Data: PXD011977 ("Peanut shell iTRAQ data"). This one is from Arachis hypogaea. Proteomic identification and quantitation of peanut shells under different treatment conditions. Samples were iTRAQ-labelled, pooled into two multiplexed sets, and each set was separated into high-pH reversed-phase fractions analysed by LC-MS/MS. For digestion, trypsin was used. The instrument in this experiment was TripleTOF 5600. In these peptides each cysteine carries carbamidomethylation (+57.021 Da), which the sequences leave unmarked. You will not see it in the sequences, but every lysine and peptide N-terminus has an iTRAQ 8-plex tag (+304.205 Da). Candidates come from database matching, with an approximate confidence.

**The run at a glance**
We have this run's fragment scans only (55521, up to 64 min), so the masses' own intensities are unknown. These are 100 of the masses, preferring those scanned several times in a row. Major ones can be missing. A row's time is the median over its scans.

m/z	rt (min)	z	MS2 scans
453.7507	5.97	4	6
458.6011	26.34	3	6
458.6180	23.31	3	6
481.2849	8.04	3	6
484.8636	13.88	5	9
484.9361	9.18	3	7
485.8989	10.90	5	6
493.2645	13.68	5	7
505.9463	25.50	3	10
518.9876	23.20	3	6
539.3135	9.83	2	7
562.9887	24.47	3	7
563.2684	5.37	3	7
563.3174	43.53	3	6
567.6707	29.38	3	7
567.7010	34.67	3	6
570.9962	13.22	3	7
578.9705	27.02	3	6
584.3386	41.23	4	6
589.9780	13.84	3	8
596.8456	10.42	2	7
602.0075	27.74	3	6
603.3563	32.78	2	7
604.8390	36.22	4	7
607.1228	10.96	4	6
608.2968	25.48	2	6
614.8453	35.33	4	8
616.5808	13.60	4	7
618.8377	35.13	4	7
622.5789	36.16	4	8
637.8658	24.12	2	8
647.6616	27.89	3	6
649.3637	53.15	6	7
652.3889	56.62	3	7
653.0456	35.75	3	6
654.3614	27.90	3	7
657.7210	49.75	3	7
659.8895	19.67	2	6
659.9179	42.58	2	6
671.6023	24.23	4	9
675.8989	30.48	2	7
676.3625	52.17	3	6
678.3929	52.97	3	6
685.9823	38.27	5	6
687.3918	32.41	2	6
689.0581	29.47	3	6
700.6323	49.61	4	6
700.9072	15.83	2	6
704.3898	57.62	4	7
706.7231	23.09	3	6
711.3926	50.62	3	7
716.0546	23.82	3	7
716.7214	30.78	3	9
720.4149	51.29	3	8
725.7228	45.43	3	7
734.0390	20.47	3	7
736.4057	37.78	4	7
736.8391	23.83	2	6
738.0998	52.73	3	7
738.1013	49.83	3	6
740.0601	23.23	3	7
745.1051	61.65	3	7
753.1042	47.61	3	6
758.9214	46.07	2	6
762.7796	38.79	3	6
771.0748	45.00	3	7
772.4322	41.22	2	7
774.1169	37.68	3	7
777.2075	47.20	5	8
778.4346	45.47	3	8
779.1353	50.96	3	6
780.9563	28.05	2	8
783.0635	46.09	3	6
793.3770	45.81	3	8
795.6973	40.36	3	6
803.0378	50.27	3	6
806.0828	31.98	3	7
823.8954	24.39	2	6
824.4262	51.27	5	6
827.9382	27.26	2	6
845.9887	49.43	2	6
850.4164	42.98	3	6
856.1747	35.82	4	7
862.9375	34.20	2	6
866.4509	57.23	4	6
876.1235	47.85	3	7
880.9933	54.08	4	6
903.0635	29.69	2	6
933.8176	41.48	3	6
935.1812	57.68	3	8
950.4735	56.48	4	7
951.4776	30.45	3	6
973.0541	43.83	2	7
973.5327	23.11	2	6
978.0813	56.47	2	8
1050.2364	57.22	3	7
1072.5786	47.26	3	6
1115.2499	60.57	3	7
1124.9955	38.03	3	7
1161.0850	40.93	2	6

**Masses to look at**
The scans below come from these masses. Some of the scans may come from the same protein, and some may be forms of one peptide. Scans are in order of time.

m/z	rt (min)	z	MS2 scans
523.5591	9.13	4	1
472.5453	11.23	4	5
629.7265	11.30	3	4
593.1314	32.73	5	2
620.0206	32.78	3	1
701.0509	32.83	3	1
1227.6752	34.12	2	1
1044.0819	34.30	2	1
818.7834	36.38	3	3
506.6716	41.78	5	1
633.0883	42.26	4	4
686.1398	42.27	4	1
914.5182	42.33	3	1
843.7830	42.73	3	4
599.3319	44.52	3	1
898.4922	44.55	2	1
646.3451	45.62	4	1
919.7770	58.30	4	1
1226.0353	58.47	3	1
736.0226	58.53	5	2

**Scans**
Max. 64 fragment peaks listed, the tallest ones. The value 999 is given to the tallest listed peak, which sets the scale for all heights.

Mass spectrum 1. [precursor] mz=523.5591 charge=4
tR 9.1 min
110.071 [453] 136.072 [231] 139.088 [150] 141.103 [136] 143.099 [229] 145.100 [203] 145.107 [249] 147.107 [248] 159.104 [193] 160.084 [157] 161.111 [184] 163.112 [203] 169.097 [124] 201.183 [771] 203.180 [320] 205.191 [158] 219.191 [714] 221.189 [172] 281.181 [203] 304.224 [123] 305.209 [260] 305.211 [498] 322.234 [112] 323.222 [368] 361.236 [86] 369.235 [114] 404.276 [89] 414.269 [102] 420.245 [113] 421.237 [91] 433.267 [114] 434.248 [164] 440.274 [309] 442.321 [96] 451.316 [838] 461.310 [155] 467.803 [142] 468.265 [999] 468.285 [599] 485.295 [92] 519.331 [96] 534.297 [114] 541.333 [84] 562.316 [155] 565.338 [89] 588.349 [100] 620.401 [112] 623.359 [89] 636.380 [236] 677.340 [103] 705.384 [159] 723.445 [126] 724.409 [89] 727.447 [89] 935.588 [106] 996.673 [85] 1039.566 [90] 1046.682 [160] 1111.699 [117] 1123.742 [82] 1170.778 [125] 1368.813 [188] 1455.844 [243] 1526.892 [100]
Fragment matches: y1 (451.316), y2++ (442.321), y6++ (620.401), y7 (1368.813), y8 (1455.844), y9 (1526.892), b1 (468.285), b2 (565.338), b4-H2O (705.384), a1 (440.274), whole tag (305.211)
Likeliest peptide: YPASEGADLKK [confident, 99%]
Source protein: Presequence protease 1/mitochondrial (Ahy_B09g096399, A0A444XKJ4)

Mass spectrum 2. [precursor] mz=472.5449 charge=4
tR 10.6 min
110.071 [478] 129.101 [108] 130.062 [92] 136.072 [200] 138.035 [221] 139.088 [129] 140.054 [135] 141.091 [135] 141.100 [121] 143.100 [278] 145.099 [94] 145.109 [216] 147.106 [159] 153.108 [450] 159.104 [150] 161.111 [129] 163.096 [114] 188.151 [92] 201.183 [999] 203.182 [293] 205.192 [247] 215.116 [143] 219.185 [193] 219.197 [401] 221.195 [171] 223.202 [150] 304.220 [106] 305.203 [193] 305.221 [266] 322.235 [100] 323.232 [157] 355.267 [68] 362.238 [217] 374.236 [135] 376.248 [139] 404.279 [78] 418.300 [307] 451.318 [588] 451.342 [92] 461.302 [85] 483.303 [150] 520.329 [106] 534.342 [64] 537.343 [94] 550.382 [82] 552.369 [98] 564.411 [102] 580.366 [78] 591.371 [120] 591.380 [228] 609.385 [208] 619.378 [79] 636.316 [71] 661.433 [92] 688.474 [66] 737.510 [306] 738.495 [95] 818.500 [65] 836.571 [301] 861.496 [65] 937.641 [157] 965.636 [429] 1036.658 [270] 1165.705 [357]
Fragment matches: y1 (451.318), y2 (552.369), b1 (737.510), b2 (836.571), b3 (965.636), b4 (1036.658), b5 (1165.705), a3 (937.641)
Likeliest peptide: KVQ(deam)AEVATK [confident, 98%]
Source protein: Ku70/Ku80 C-terminal arm domain-containing protein (Ahy_B08g093345, A0A444Y5W7)

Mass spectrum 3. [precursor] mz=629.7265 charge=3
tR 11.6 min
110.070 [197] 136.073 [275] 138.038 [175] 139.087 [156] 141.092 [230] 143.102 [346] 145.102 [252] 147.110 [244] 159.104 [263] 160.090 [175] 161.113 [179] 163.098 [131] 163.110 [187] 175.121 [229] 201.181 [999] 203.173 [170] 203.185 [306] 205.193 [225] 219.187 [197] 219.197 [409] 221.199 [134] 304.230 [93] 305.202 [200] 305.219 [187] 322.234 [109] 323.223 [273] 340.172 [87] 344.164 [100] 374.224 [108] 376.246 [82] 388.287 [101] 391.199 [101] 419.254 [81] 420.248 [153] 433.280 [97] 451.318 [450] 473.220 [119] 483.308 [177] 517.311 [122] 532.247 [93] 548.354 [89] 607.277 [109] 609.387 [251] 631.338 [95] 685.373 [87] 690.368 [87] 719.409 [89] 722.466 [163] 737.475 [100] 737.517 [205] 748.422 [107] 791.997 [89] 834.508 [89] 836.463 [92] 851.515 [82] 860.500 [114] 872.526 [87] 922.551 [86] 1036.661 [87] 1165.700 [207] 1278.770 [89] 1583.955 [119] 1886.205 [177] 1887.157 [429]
Same neutral mass as scan 2, at another charge. Recurring here: that scan's b1, b4, b5 and y1.
Fragment matches: y1 (451.318), y4 (722.466), y5 (851.515), y6 (922.551), b1 (737.517), b3++ (483.308), b4 (1036.661), b5 (1165.700), precursor (1887.157)
Likeliest peptide: KVQ(deam)AEVATK [possible, 60%]
Source protein: Ku70/Ku80 C-terminal arm domain-containing protein (Ahy_B08g093345, A0A444Y5W7), if the peptide is right

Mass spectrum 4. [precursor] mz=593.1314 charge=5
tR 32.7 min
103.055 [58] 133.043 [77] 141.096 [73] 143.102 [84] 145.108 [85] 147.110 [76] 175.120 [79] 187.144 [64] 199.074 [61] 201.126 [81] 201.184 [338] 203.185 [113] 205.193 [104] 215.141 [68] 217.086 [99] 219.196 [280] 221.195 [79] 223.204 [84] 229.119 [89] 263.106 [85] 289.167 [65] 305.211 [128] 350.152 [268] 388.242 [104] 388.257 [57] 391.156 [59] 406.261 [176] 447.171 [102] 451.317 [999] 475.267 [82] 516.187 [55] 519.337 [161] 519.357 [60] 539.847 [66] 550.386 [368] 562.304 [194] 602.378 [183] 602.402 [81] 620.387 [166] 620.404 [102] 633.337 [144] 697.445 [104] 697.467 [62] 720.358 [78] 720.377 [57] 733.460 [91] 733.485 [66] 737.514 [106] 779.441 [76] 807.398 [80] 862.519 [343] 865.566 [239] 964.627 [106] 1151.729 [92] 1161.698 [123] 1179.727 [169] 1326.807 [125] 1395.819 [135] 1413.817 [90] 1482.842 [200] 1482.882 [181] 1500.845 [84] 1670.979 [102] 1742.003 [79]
Fragment matches: y1 (451.317), y2 (550.386), y3 (697.445), b1 (737.514), b2 (865.566), b3 (964.627), b5++ (539.847), b6 (1179.727), b7 (1326.807), b8 (1413.817), b9 (1500.845), b11 (1670.979), b12 (1742.003), b6-H2O (1161.698), b8-H2O (1395.819), b9-H2O (1482.842), a6 (1151.729), imm. C(cam) (133.043), whole tag (305.211)
Likeliest peptide: KQVGGTFSSLGAFDTCFVK [confident, 99%]
Source protein: Peptidase A1 domain-containing protein (Ahy_A07g033407, A0A445C9G1)

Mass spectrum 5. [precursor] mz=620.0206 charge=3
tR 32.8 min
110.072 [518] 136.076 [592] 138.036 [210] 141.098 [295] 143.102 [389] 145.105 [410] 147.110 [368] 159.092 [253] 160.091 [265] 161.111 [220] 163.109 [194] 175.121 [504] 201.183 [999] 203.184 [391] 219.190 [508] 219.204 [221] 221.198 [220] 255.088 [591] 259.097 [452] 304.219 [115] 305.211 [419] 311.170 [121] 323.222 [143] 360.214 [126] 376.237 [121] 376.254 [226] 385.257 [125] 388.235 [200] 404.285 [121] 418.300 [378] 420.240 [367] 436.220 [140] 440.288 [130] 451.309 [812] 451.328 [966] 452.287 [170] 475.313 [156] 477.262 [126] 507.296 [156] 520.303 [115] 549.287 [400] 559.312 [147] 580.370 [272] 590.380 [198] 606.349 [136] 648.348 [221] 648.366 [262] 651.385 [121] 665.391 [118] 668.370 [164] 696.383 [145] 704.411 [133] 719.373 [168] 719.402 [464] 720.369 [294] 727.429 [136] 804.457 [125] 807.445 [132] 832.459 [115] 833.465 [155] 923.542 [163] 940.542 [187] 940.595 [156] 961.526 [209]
Fragment matches: y2 (580.370), y3 (727.429), b1 (420.240), b2 (549.287), b3 (648.348), b4 (719.402), b5 (832.459), b6 (961.526)
Likeliest peptide: DEVALELGFEK [probable, 90%]
Source protein: Presequence protease 1/mitochondrial (Ahy_B09g096399, A0A444XKJ4)

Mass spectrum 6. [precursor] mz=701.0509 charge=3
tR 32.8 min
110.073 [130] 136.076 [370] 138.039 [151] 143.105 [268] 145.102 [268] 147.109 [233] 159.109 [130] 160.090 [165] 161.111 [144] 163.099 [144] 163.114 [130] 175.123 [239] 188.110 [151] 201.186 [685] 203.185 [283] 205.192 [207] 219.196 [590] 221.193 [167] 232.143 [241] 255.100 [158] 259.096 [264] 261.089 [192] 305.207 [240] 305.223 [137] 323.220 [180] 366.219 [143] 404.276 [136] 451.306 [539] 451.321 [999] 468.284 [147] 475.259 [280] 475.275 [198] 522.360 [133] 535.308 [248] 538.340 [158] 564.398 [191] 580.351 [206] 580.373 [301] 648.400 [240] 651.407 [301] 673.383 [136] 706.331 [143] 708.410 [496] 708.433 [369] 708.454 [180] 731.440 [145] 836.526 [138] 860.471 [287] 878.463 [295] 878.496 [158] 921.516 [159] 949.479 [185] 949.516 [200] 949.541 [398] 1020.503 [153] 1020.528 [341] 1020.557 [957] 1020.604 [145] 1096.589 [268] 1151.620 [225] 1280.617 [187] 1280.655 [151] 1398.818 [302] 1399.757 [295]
Fragment matches: y1 (451.321), y2 (580.351), y3 (651.407), y4 (708.410), b2 (535.308), b5 (878.463), b6 (949.516), b7 (1020.557), b9 (1280.617), b5-H2O (860.471), a6 (921.516)
Likeliest peptide: TEITEAAMELGAEK [confident, 99%]
Source protein: Nucleoid-associated protein (Ahy_B01g055178, A0A445AVD1)

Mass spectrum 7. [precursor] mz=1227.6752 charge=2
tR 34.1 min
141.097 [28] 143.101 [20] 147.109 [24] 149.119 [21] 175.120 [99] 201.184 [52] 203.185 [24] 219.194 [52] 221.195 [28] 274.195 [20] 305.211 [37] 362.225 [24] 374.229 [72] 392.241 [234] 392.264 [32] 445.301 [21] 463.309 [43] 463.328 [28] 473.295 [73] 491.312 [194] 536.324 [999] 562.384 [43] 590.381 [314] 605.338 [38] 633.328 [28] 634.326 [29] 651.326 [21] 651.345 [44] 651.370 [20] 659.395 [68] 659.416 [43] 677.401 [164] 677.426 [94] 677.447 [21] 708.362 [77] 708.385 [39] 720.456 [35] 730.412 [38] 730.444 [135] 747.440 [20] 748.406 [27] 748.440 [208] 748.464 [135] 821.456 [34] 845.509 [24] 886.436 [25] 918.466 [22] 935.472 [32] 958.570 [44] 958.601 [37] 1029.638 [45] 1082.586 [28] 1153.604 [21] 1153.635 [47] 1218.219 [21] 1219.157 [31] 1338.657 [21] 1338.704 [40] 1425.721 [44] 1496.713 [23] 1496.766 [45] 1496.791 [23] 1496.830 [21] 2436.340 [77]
Fragment matches: y1 (175.120), y4 (536.324), y5 (651.345), y6 (708.362), y7 (821.456), y10 (1153.604), y12 (1338.657), y13 (1425.721), y14 (1496.766), b1 (392.241), b2 (491.312), b3 (590.381), b4 (677.401), b5 (748.440), b6 (845.509), b7 (958.601), b8 (1029.638), y5-NH3 (634.326), y8-NH3 (918.466), b2-H2O (473.295), b4-H2O (659.395), b5-H2O (730.444), a2 (463.309), a3 (562.384), a5 (720.456), precursor-NH3++ (1219.157), whole tag (305.211)
Likeliest peptide: SVVSAPIASGQAFNIGN(deam)YVVR [confident, 98%]
Source protein: Peptidase A1 domain-containing protein (Ahy_A07g033407, A0A445C9G1)

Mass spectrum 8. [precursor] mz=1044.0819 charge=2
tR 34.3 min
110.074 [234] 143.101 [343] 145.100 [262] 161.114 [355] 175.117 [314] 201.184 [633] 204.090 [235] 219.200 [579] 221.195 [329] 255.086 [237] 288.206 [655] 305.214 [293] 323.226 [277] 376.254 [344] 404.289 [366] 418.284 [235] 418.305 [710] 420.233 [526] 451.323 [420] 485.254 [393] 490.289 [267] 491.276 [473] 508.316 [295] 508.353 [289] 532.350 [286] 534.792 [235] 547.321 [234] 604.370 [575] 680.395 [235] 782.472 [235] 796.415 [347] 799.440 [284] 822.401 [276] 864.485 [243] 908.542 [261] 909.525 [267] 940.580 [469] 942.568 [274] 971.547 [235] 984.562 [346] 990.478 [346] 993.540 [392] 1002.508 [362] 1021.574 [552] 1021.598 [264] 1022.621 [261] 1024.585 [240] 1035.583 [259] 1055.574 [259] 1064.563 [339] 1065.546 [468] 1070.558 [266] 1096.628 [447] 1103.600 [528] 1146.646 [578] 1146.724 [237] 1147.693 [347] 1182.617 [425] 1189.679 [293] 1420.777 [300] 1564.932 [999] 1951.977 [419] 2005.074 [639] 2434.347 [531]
Fragment matches: y1 (451.323), y6 (984.562), b1 (420.233), b2 (491.276), b3 (604.370), b7 (1103.600), precursor-NH3++ (1035.583), whole tag (305.214)
Likeliest peptide: DAIEEQIFTIDGK [probable, 90%]
Source protein: Uncharacterized protein (Ahy_A06g030304, A0A445CVU1)

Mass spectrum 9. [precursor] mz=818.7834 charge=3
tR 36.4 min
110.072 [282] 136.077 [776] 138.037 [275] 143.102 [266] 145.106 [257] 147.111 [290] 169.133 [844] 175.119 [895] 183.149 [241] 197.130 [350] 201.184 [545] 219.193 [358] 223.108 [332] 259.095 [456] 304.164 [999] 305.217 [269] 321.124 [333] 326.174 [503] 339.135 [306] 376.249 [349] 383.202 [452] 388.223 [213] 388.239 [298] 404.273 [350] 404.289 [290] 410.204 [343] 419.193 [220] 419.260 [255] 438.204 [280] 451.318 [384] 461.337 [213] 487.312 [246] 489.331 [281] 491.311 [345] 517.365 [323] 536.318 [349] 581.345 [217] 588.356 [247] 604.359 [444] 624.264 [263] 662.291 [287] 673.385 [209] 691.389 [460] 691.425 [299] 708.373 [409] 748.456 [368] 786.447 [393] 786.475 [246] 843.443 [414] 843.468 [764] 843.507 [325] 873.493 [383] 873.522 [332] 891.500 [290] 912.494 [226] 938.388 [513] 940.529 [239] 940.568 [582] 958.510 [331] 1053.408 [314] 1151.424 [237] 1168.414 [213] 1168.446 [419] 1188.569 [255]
Same neutral mass as scan 7, in a different charge state, but 2 min later. Shared peaks include scan 7's b2, b5, y1, y4 and y6.
Fragment matches: y1 (175.119), y4 (536.318), y5++ (326.174), y6 (708.373), b2 (491.311), b5 (748.456), b7-H2O (940.568), imm. Y (136.077)
Likeliest peptide: SVVSAPIASGQAFNIGN(deam)YVVR [possible, 60%]
Source protein: Peptidase A1 domain-containing protein (Ahy_A07g033407, A0A445C9G1), if the peptide is right

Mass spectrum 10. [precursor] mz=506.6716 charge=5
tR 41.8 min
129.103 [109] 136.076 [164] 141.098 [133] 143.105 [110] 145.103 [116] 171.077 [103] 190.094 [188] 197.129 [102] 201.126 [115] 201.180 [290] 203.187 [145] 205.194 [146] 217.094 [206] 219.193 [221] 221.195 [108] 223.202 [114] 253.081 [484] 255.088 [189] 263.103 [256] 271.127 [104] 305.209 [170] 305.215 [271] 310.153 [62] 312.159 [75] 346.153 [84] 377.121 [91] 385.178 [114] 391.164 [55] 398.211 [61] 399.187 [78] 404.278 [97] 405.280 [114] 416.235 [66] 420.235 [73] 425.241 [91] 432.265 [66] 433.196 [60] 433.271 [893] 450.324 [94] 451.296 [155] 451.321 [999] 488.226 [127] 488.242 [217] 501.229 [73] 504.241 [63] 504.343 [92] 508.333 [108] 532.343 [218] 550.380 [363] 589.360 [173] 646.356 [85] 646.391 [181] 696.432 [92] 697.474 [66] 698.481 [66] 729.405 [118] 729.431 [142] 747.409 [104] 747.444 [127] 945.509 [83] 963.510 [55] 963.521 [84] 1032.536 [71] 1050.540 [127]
Relative to scan 4, the neutral mass is about 432.30 Da lighter. Recurring here: that scan's y1 and y2. Moved by the same mass: scan 4's b2 to 433.271 (b1 here), b6 to 747.444 (b5 here).
Fragment matches: y1 (451.321), y2 (550.380), b1 (433.271), b2 (532.343), b3 (589.360), b4 (646.391), b5 (747.444), b5-H2O (729.431), b7-H2O (963.521), b8-H2O (1050.540), a1 (405.280), a2 (504.343), GAFD internal (391.164), whole tag (305.215)
Likeliest peptide: QVGGTFSSLGAFDTCFVK [probable, 90%]
Source protein: Peptidase A1 domain-containing protein (Ahy_A07g033407, A0A445C9G1)

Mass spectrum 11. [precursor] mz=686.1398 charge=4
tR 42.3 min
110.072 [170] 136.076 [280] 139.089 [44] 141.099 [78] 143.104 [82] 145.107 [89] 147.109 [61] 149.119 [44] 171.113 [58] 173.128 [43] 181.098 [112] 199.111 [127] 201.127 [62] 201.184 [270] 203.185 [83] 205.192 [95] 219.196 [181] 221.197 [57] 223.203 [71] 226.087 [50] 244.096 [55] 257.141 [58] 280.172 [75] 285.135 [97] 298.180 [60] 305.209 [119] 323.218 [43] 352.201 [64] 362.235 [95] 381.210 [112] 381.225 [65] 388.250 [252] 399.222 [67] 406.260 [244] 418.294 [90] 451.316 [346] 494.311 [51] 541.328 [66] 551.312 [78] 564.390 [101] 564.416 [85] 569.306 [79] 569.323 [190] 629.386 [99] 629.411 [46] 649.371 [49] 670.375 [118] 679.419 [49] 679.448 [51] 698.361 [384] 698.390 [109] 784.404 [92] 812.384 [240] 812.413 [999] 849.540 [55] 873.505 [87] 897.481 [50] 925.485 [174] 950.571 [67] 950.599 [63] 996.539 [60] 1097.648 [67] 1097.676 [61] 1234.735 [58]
Fragment matches: y1 (451.316), y3 (679.419), y5 (849.540), y6 (950.571), y7 (1097.648), y13++ (873.505), b1 (406.260), b2 (569.323), b3 (698.361), b4 (812.413), b5 (925.485), b6 (996.539), y4-NH3++ (388.250), b2-H2O (551.312), a2 (541.328), a3 (670.375), GL internal (171.113), HF-CO internal (257.141), HF internal (285.135), PTVT internal (399.222), imm. H (110.072), imm. Y (136.076), whole tag (305.209)
Likeliest peptide: TYENLAPTVTLHFTGLDLK [confident, 99%]
Source protein: Peptidase A1 domain-containing protein (Ahy_A07g033407, A0A445C9G1)

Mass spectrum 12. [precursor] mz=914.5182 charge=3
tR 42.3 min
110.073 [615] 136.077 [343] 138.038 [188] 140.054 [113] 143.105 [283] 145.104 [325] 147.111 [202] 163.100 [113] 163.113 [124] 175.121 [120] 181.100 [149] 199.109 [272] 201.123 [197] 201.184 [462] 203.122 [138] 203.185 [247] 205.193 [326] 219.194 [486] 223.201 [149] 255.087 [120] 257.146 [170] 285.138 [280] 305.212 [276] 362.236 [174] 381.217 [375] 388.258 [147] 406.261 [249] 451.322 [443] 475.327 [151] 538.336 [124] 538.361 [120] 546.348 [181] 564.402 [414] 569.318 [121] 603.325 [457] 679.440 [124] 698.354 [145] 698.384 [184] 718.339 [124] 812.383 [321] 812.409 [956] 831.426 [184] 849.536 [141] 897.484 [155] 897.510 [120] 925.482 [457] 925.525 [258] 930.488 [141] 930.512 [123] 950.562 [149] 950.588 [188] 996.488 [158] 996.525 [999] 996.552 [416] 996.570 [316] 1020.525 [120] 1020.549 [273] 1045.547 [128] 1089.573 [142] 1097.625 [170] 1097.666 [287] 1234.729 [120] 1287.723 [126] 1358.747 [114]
The same neutral mass as scan 11, in a different charge state and at about the same time. Recurring here: that scan's b3, b4, b5, b6, y1, y5, y6 and y7.
Fragment matches: y1 (451.322), y2 (564.402), y3 (679.440), y5 (849.536), y6 (950.588), y7 (1097.666), y8 (1234.729), b1 (406.261), b2 (569.318), b3 (698.354), b4 (812.409), b5 (925.482), b6 (996.525), b17++ (1089.573), imm. H (110.073), imm. Y (136.077), whole tag (305.212)
Likeliest peptide: TYENLAPTVTLHFTGLDLK [confident, 99%]
Source protein: Peptidase A1 domain-containing protein (Ahy_A07g033407, A0A445C9G1)

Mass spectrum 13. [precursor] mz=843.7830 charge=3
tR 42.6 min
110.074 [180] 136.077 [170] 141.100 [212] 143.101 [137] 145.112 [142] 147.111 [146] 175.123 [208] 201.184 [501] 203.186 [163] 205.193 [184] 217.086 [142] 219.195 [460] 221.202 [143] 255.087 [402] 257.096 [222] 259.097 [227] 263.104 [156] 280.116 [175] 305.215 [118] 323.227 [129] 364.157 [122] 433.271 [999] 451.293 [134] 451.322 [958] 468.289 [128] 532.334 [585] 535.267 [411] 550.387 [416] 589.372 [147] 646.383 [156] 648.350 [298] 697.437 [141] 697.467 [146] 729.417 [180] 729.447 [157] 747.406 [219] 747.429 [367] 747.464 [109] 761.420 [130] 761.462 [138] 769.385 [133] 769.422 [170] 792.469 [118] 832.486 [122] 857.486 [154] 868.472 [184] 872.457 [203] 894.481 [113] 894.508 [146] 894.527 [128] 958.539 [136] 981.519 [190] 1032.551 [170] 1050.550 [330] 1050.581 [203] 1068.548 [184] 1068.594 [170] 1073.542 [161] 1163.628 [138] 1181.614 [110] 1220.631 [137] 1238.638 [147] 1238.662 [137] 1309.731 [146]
Same neutral mass as scan 10, in a different charge state. Shared peaks include scan 10's b1, b2, b3, b4, b5, y1 and y2.
Fragment matches: y1 (451.322), y2 (550.387), y3 (697.467), y4 (857.486), y5 (958.539), y6 (1073.542), y7 (1220.631), b1 (433.271), b2 (532.334), b3 (589.372), b4 (646.383), b5 (747.429), b6 (894.508), b7 (981.519), b8 (1068.548), b10 (1238.662), b11 (1309.731), b5-H2O (729.417), b8-H2O (1050.550), b9-H2O (1163.628), FD internal (263.104), whole tag (305.215)
Likeliest peptide: QVGGTFSSLGAFDTCFVK [confident, 99%]
Source protein: Peptidase A1 domain-containing protein (Ahy_A07g033407, A0A445C9G1)

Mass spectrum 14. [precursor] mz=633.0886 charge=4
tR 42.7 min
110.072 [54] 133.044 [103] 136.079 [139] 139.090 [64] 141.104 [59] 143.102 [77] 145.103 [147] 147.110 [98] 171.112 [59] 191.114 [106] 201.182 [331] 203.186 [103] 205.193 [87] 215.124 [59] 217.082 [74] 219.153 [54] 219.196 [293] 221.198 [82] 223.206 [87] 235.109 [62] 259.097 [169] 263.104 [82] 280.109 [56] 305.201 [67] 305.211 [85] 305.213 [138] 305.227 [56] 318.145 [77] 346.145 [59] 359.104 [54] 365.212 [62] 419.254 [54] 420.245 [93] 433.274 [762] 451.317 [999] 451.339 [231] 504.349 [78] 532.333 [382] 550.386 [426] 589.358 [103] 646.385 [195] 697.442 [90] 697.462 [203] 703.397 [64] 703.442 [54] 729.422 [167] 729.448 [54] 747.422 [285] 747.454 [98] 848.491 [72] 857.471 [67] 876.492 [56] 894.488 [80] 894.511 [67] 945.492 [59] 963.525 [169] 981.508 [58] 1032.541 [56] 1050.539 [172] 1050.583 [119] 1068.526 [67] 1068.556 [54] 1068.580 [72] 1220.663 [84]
The same neutral mass as scan 13, in a different charge state and at about the same time. The peaks in common include scan 13's b4, b5, b6, b8, y1, y2, y3 and y4.
Fragment matches: y1 (451.317), y2 (550.386), y3 (697.462), y4 (857.471), b1 (433.274), b2 (532.333), b3 (589.358), b4 (646.385), b5 (747.422), b6 (894.488), b8 (1068.556), b5-H2O (729.422), b6-H2O (876.492), b7-H2O (963.525), b8-H2O (1050.539), b10-H2O (1220.663), a2 (504.349), LG internal (171.112), DT internal (217.082), imm. C(cam) (133.044), whole tag (305.211)
Likeliest peptide: QVGGTFSSLGAFDTCFVK [confident, 99%]
Source protein: Peptidase A1 domain-containing protein (Ahy_A07g033407, A0A445C9G1)

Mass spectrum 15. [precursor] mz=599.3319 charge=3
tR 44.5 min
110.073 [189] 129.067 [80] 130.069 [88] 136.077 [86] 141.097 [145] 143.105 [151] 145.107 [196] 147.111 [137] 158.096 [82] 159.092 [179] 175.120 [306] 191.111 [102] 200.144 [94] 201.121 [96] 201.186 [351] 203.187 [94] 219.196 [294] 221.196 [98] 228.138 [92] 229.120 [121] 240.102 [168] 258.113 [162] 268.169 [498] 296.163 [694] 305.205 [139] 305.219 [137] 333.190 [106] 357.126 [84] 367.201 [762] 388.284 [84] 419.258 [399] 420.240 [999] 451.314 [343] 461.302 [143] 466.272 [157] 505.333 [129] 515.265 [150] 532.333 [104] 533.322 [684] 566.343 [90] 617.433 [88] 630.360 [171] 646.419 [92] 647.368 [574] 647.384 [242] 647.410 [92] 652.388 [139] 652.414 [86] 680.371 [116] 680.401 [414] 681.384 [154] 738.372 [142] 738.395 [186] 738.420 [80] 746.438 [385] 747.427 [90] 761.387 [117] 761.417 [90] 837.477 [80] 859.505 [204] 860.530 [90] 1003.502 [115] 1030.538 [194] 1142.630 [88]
Fragment matches: y1 (175.120), y5 (630.360), y6 (761.387), y8 (1003.502), b1 (420.240), b2 (533.322), b3 (680.401), y11-NH3++ (680.371), a2 (505.333), a3 (652.388)
Likeliest peptide: DLFINQMNLLDR [confident, 99%]
Source protein: magnesium chelatase (Ahy_B02g060283, A0A445AIA6)

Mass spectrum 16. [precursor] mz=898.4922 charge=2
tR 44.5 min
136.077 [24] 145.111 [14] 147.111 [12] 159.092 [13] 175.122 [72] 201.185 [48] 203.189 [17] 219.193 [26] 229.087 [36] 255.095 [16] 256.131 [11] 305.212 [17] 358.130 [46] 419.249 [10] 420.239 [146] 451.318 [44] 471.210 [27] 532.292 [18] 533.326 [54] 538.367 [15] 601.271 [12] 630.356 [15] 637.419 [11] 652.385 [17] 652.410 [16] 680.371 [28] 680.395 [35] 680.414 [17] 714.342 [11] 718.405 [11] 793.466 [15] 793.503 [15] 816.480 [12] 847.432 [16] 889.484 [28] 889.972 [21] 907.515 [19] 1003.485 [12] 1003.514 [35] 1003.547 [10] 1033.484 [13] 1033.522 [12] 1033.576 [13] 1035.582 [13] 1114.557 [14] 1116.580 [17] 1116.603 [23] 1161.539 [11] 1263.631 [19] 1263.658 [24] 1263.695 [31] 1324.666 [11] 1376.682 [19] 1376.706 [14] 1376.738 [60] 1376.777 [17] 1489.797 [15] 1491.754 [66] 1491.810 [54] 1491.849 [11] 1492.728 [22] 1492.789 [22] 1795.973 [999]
The same neutral mass as scan 15, at another charge and at about the same time. Shared peaks include that scan's b1, b2, b3, y1, y5 and y8.
Fragment matches: y1 (175.122), y5 (630.356), y8 (1003.485), y9 (1116.580), y10 (1263.658), y11 (1376.738), b1 (420.239), b2 (533.326), b3 (680.395), b4 (793.466), b5 (907.515), b6 (1035.582), y11-NH3++ (680.371), b8-NH3 (1263.631), b9-NH3 (1376.706), b10-NH3 (1489.797), a3 (652.385), precursor-H2O++ (889.484), precursor-NH3++ (889.972), precursor (1795.973), whole tag (305.212)
Likeliest peptide: DLFINQMNLLDR [confident, 99%]
Source protein: magnesium chelatase (Ahy_B02g060283, A0A445AIA6)

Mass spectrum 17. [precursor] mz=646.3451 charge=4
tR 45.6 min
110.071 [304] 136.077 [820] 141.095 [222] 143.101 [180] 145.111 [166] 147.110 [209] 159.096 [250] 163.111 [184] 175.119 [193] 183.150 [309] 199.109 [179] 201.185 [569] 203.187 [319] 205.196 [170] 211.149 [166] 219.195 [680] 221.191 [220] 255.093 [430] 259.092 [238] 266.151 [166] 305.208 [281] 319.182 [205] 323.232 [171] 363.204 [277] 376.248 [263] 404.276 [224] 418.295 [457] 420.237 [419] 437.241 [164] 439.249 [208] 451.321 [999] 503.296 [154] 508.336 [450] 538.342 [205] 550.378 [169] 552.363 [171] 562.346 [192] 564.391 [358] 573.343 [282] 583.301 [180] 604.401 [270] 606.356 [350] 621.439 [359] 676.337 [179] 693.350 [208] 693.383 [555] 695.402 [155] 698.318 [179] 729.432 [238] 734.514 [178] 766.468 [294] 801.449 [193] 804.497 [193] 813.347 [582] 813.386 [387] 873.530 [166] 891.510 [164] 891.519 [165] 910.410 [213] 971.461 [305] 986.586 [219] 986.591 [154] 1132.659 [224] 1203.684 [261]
Fragment matches: y1 (451.321), b1 (420.237), b2 (583.301), b3 (698.318), b4 (813.347), b5 (910.410), y9-H2O++ (695.402), imm. Y (136.077)
Likeliest peptide: DYN(deam)DPPPAPLIDFEELK [likely, 75%]
Source protein: Aquaporin (Ahy_A08g039306, A0A445BVX6), if the peptide is right

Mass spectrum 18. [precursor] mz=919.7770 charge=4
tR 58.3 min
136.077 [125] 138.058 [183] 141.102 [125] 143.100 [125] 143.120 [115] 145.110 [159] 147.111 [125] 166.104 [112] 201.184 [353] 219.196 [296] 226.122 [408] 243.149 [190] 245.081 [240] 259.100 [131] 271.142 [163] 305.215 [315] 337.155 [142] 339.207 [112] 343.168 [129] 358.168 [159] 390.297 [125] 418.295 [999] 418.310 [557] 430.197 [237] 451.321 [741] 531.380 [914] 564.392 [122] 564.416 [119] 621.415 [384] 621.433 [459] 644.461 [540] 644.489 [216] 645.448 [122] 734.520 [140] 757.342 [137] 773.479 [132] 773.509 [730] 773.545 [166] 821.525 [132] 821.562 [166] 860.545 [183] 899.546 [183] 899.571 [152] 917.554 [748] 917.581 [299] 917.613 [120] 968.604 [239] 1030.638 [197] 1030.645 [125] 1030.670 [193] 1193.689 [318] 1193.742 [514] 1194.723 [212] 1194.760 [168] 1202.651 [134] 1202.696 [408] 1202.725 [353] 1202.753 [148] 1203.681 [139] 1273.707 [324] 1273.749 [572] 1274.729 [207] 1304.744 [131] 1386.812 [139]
Fragment matches: y1 (451.321), y2 (564.392), y3 (621.415), y4 (734.520), y5 (821.525), y6 (968.604), y8 (1193.742), b1 (418.295), b2 (531.380), b3 (644.461), b4 (773.509), b5 (860.545), b6 (917.554), b7 (1030.645), b9 (1202.696), b10 (1273.749), b11 (1386.812), y9-NH3 (1304.744), b6-H2O (899.546), a1 (390.297), VGGG internal (271.142)
Likeliest peptide: ILLESGLGDAIVGGGVEDELLQPQFSIGLK [confident, 99%]
Source protein: Presequence protease 1/mitochondrial (Ahy_B09g096399, A0A444XKJ4)

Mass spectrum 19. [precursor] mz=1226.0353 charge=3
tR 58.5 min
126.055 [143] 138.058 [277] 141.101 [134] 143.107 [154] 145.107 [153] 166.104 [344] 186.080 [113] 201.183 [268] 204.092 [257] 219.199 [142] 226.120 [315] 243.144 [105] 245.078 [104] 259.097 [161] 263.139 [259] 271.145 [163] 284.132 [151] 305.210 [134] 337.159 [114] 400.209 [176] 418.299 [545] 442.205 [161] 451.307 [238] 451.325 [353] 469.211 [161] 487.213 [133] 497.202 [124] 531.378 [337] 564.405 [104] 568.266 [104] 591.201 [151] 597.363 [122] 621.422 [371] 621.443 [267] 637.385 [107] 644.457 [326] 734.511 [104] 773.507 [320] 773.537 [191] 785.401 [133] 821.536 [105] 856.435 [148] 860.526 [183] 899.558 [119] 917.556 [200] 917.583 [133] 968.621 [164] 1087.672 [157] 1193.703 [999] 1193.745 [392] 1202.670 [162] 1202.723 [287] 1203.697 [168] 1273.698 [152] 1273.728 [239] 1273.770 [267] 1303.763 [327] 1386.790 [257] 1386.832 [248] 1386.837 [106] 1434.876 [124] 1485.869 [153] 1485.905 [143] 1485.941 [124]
The same neutral mass as scan 18, in a different charge state and at about the same time. The peaks in common include scan 18's b10, b11, y1, y2, y3, y4, y5 and y6.
Fragment matches: y1 (451.325), y2 (564.405), y3 (621.422), y4 (734.511), y5 (821.536), y6 (968.621), y8 (1193.703), y8++ (597.363), y10 (1434.876), b1 (418.299), b2 (531.378), b3 (644.457), b4 (773.507), b5 (860.526), b6 (917.556), b8 (1087.672), b9 (1202.670), b10 (1273.728), b11 (1386.832), b12 (1485.869), y9-H2O (1303.763), b6-H2O (899.558), QP internal (226.120), ED internal (245.078), whole tag (305.210)
Likeliest peptide: ILLESGLGDAIVGGGVEDELLQPQFSIGLK [confident, 99%]
Source protein: Presequence protease 1/mitochondrial (Ahy_B09g096399, A0A444XKJ4)

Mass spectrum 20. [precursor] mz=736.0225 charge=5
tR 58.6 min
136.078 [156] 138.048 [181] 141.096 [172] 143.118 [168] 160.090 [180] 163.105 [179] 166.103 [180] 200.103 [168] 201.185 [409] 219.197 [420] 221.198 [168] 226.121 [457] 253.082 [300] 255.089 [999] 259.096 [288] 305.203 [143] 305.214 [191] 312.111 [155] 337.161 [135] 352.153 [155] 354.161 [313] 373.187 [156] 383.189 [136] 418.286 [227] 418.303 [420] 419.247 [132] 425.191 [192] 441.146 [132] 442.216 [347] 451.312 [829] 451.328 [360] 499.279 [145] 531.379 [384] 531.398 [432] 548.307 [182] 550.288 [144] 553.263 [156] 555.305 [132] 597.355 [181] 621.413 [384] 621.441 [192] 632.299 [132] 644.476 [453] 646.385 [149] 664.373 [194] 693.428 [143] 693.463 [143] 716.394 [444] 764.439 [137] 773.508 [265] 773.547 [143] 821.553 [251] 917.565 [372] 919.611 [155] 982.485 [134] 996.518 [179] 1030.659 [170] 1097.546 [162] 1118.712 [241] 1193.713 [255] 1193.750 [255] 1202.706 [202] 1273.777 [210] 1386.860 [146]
Same neutral mass as scan 18, in a different charge state and at about the same time. Shared peaks include that scan's b2, b3, b4, b6, b7, b9, y1 and y3.
Fragment matches: y1 (451.312), y3 (621.413), y5 (821.553), y8 (1193.713), y8++ (597.355), b1 (418.303), b2 (531.379), b3 (644.476), b4 (773.508), b6 (917.565), b7 (1030.659), b9 (1202.706), PQF internal (373.187), whole tag (305.214)
Likeliest peptide: ILLESGLGDAIVGGGVEDELLQPQFSIGLK [probable, 90%]
Source protein: Presequence protease 1/mitochondrial (Ahy_B09g096399, A0A444XKJ4)

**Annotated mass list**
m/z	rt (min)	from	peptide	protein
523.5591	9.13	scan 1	YPASEGADLKK	Presequence protease 1/mitochondrial (A0A444XKJ4)
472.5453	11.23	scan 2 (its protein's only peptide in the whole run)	KVQ(deam)AEVATK	Ku70/Ku80 C-terminal arm domain-containing protein (A0A444Y5W7) (rests on one peptide)
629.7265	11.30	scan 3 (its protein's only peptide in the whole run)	KVQ(deam)AEVATK (uncertain)	Ku70/Ku80 C-terminal arm domain-containing protein (A0A444Y5W7), if the peptide is right (rests on one peptide)
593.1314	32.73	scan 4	KQVGGTFSSLGAFDTCFVK	Peptidase A1 domain-containing protein (A0A445C9G1)
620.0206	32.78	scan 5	DEVALELGFEK	Presequence protease 1/mitochondrial (A0A444XKJ4)
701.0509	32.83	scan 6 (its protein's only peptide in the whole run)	TEITEAAMELGAEK	Nucleoid-associated protein (A0A445AVD1) (rests on one peptide)
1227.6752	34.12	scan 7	SVVSAPIASGQAFNIGN(deam)YVVR	Peptidase A1 domain-containing protein (A0A445C9G1)
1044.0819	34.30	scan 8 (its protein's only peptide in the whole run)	DAIEEQIFTIDGK	Uncharacterized protein (A0A445CVU1) (rests on one peptide)
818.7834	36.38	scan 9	SVVSAPIASGQAFNIGN(deam)YVVR (uncertain)	Peptidase A1 domain-containing protein (A0A445C9G1), if the peptide is right
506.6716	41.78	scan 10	QVGGTFSSLGAFDTCFVK	Peptidase A1 domain-containing protein (A0A445C9G1)
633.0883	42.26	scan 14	QVGGTFSSLGAFDTCFVK	Peptidase A1 domain-containing protein (A0A445C9G1)
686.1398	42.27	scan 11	TYENLAPTVTLHFTGLDLK	Peptidase A1 domain-containing protein (A0A445C9G1)
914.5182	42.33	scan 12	TYENLAPTVTLHFTGLDLK	Peptidase A1 domain-containing protein (A0A445C9G1)
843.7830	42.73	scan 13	QVGGTFSSLGAFDTCFVK	Peptidase A1 domain-containing protein (A0A445C9G1)
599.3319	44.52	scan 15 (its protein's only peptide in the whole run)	DLFINQMNLLDR	magnesium chelatase (A0A445AIA6) (rests on one peptide)
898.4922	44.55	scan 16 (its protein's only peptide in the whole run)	DLFINQMNLLDR	magnesium chelatase (A0A445AIA6) (rests on one peptide)
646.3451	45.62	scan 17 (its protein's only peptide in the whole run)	DYN(deam)DPPPAPLIDFEELK (uncertain)	Aquaporin (A0A445BVX6), if the peptide is right (rests on one peptide)
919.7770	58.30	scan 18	ILLESGLGDAIVGGGVEDELLQPQFSIGLK	Presequence protease 1/mitochondrial (A0A444XKJ4)
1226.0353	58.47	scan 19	ILLESGLGDAIVGGGVEDELLQPQFSIGLK	Presequence protease 1/mitochondrial (A0A444XKJ4)
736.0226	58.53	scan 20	ILLESGLGDAIVGGGVEDELLQPQFSIGLK	Presequence protease 1/mitochondrial (A0A444XKJ4)

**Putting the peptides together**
- Scans 1, 5, 18, 19 and 20: 3 peptides of Presequence protease 1/mitochondrial (Ahy_B09g096399, A0A444XKJ4). These scans cover residues 104-114, 376-386 and 427-456 of its 1085 residues.
- Scans 4, 7, 10, 11, 12, 13 and 14: 4 peptides of Peptidase A1 domain-containing protein (Ahy_A07g033407, A0A445C9G1). These scans cover residues 80-100 and 338-375 of its 436 residues. Scan 9 may belong here too.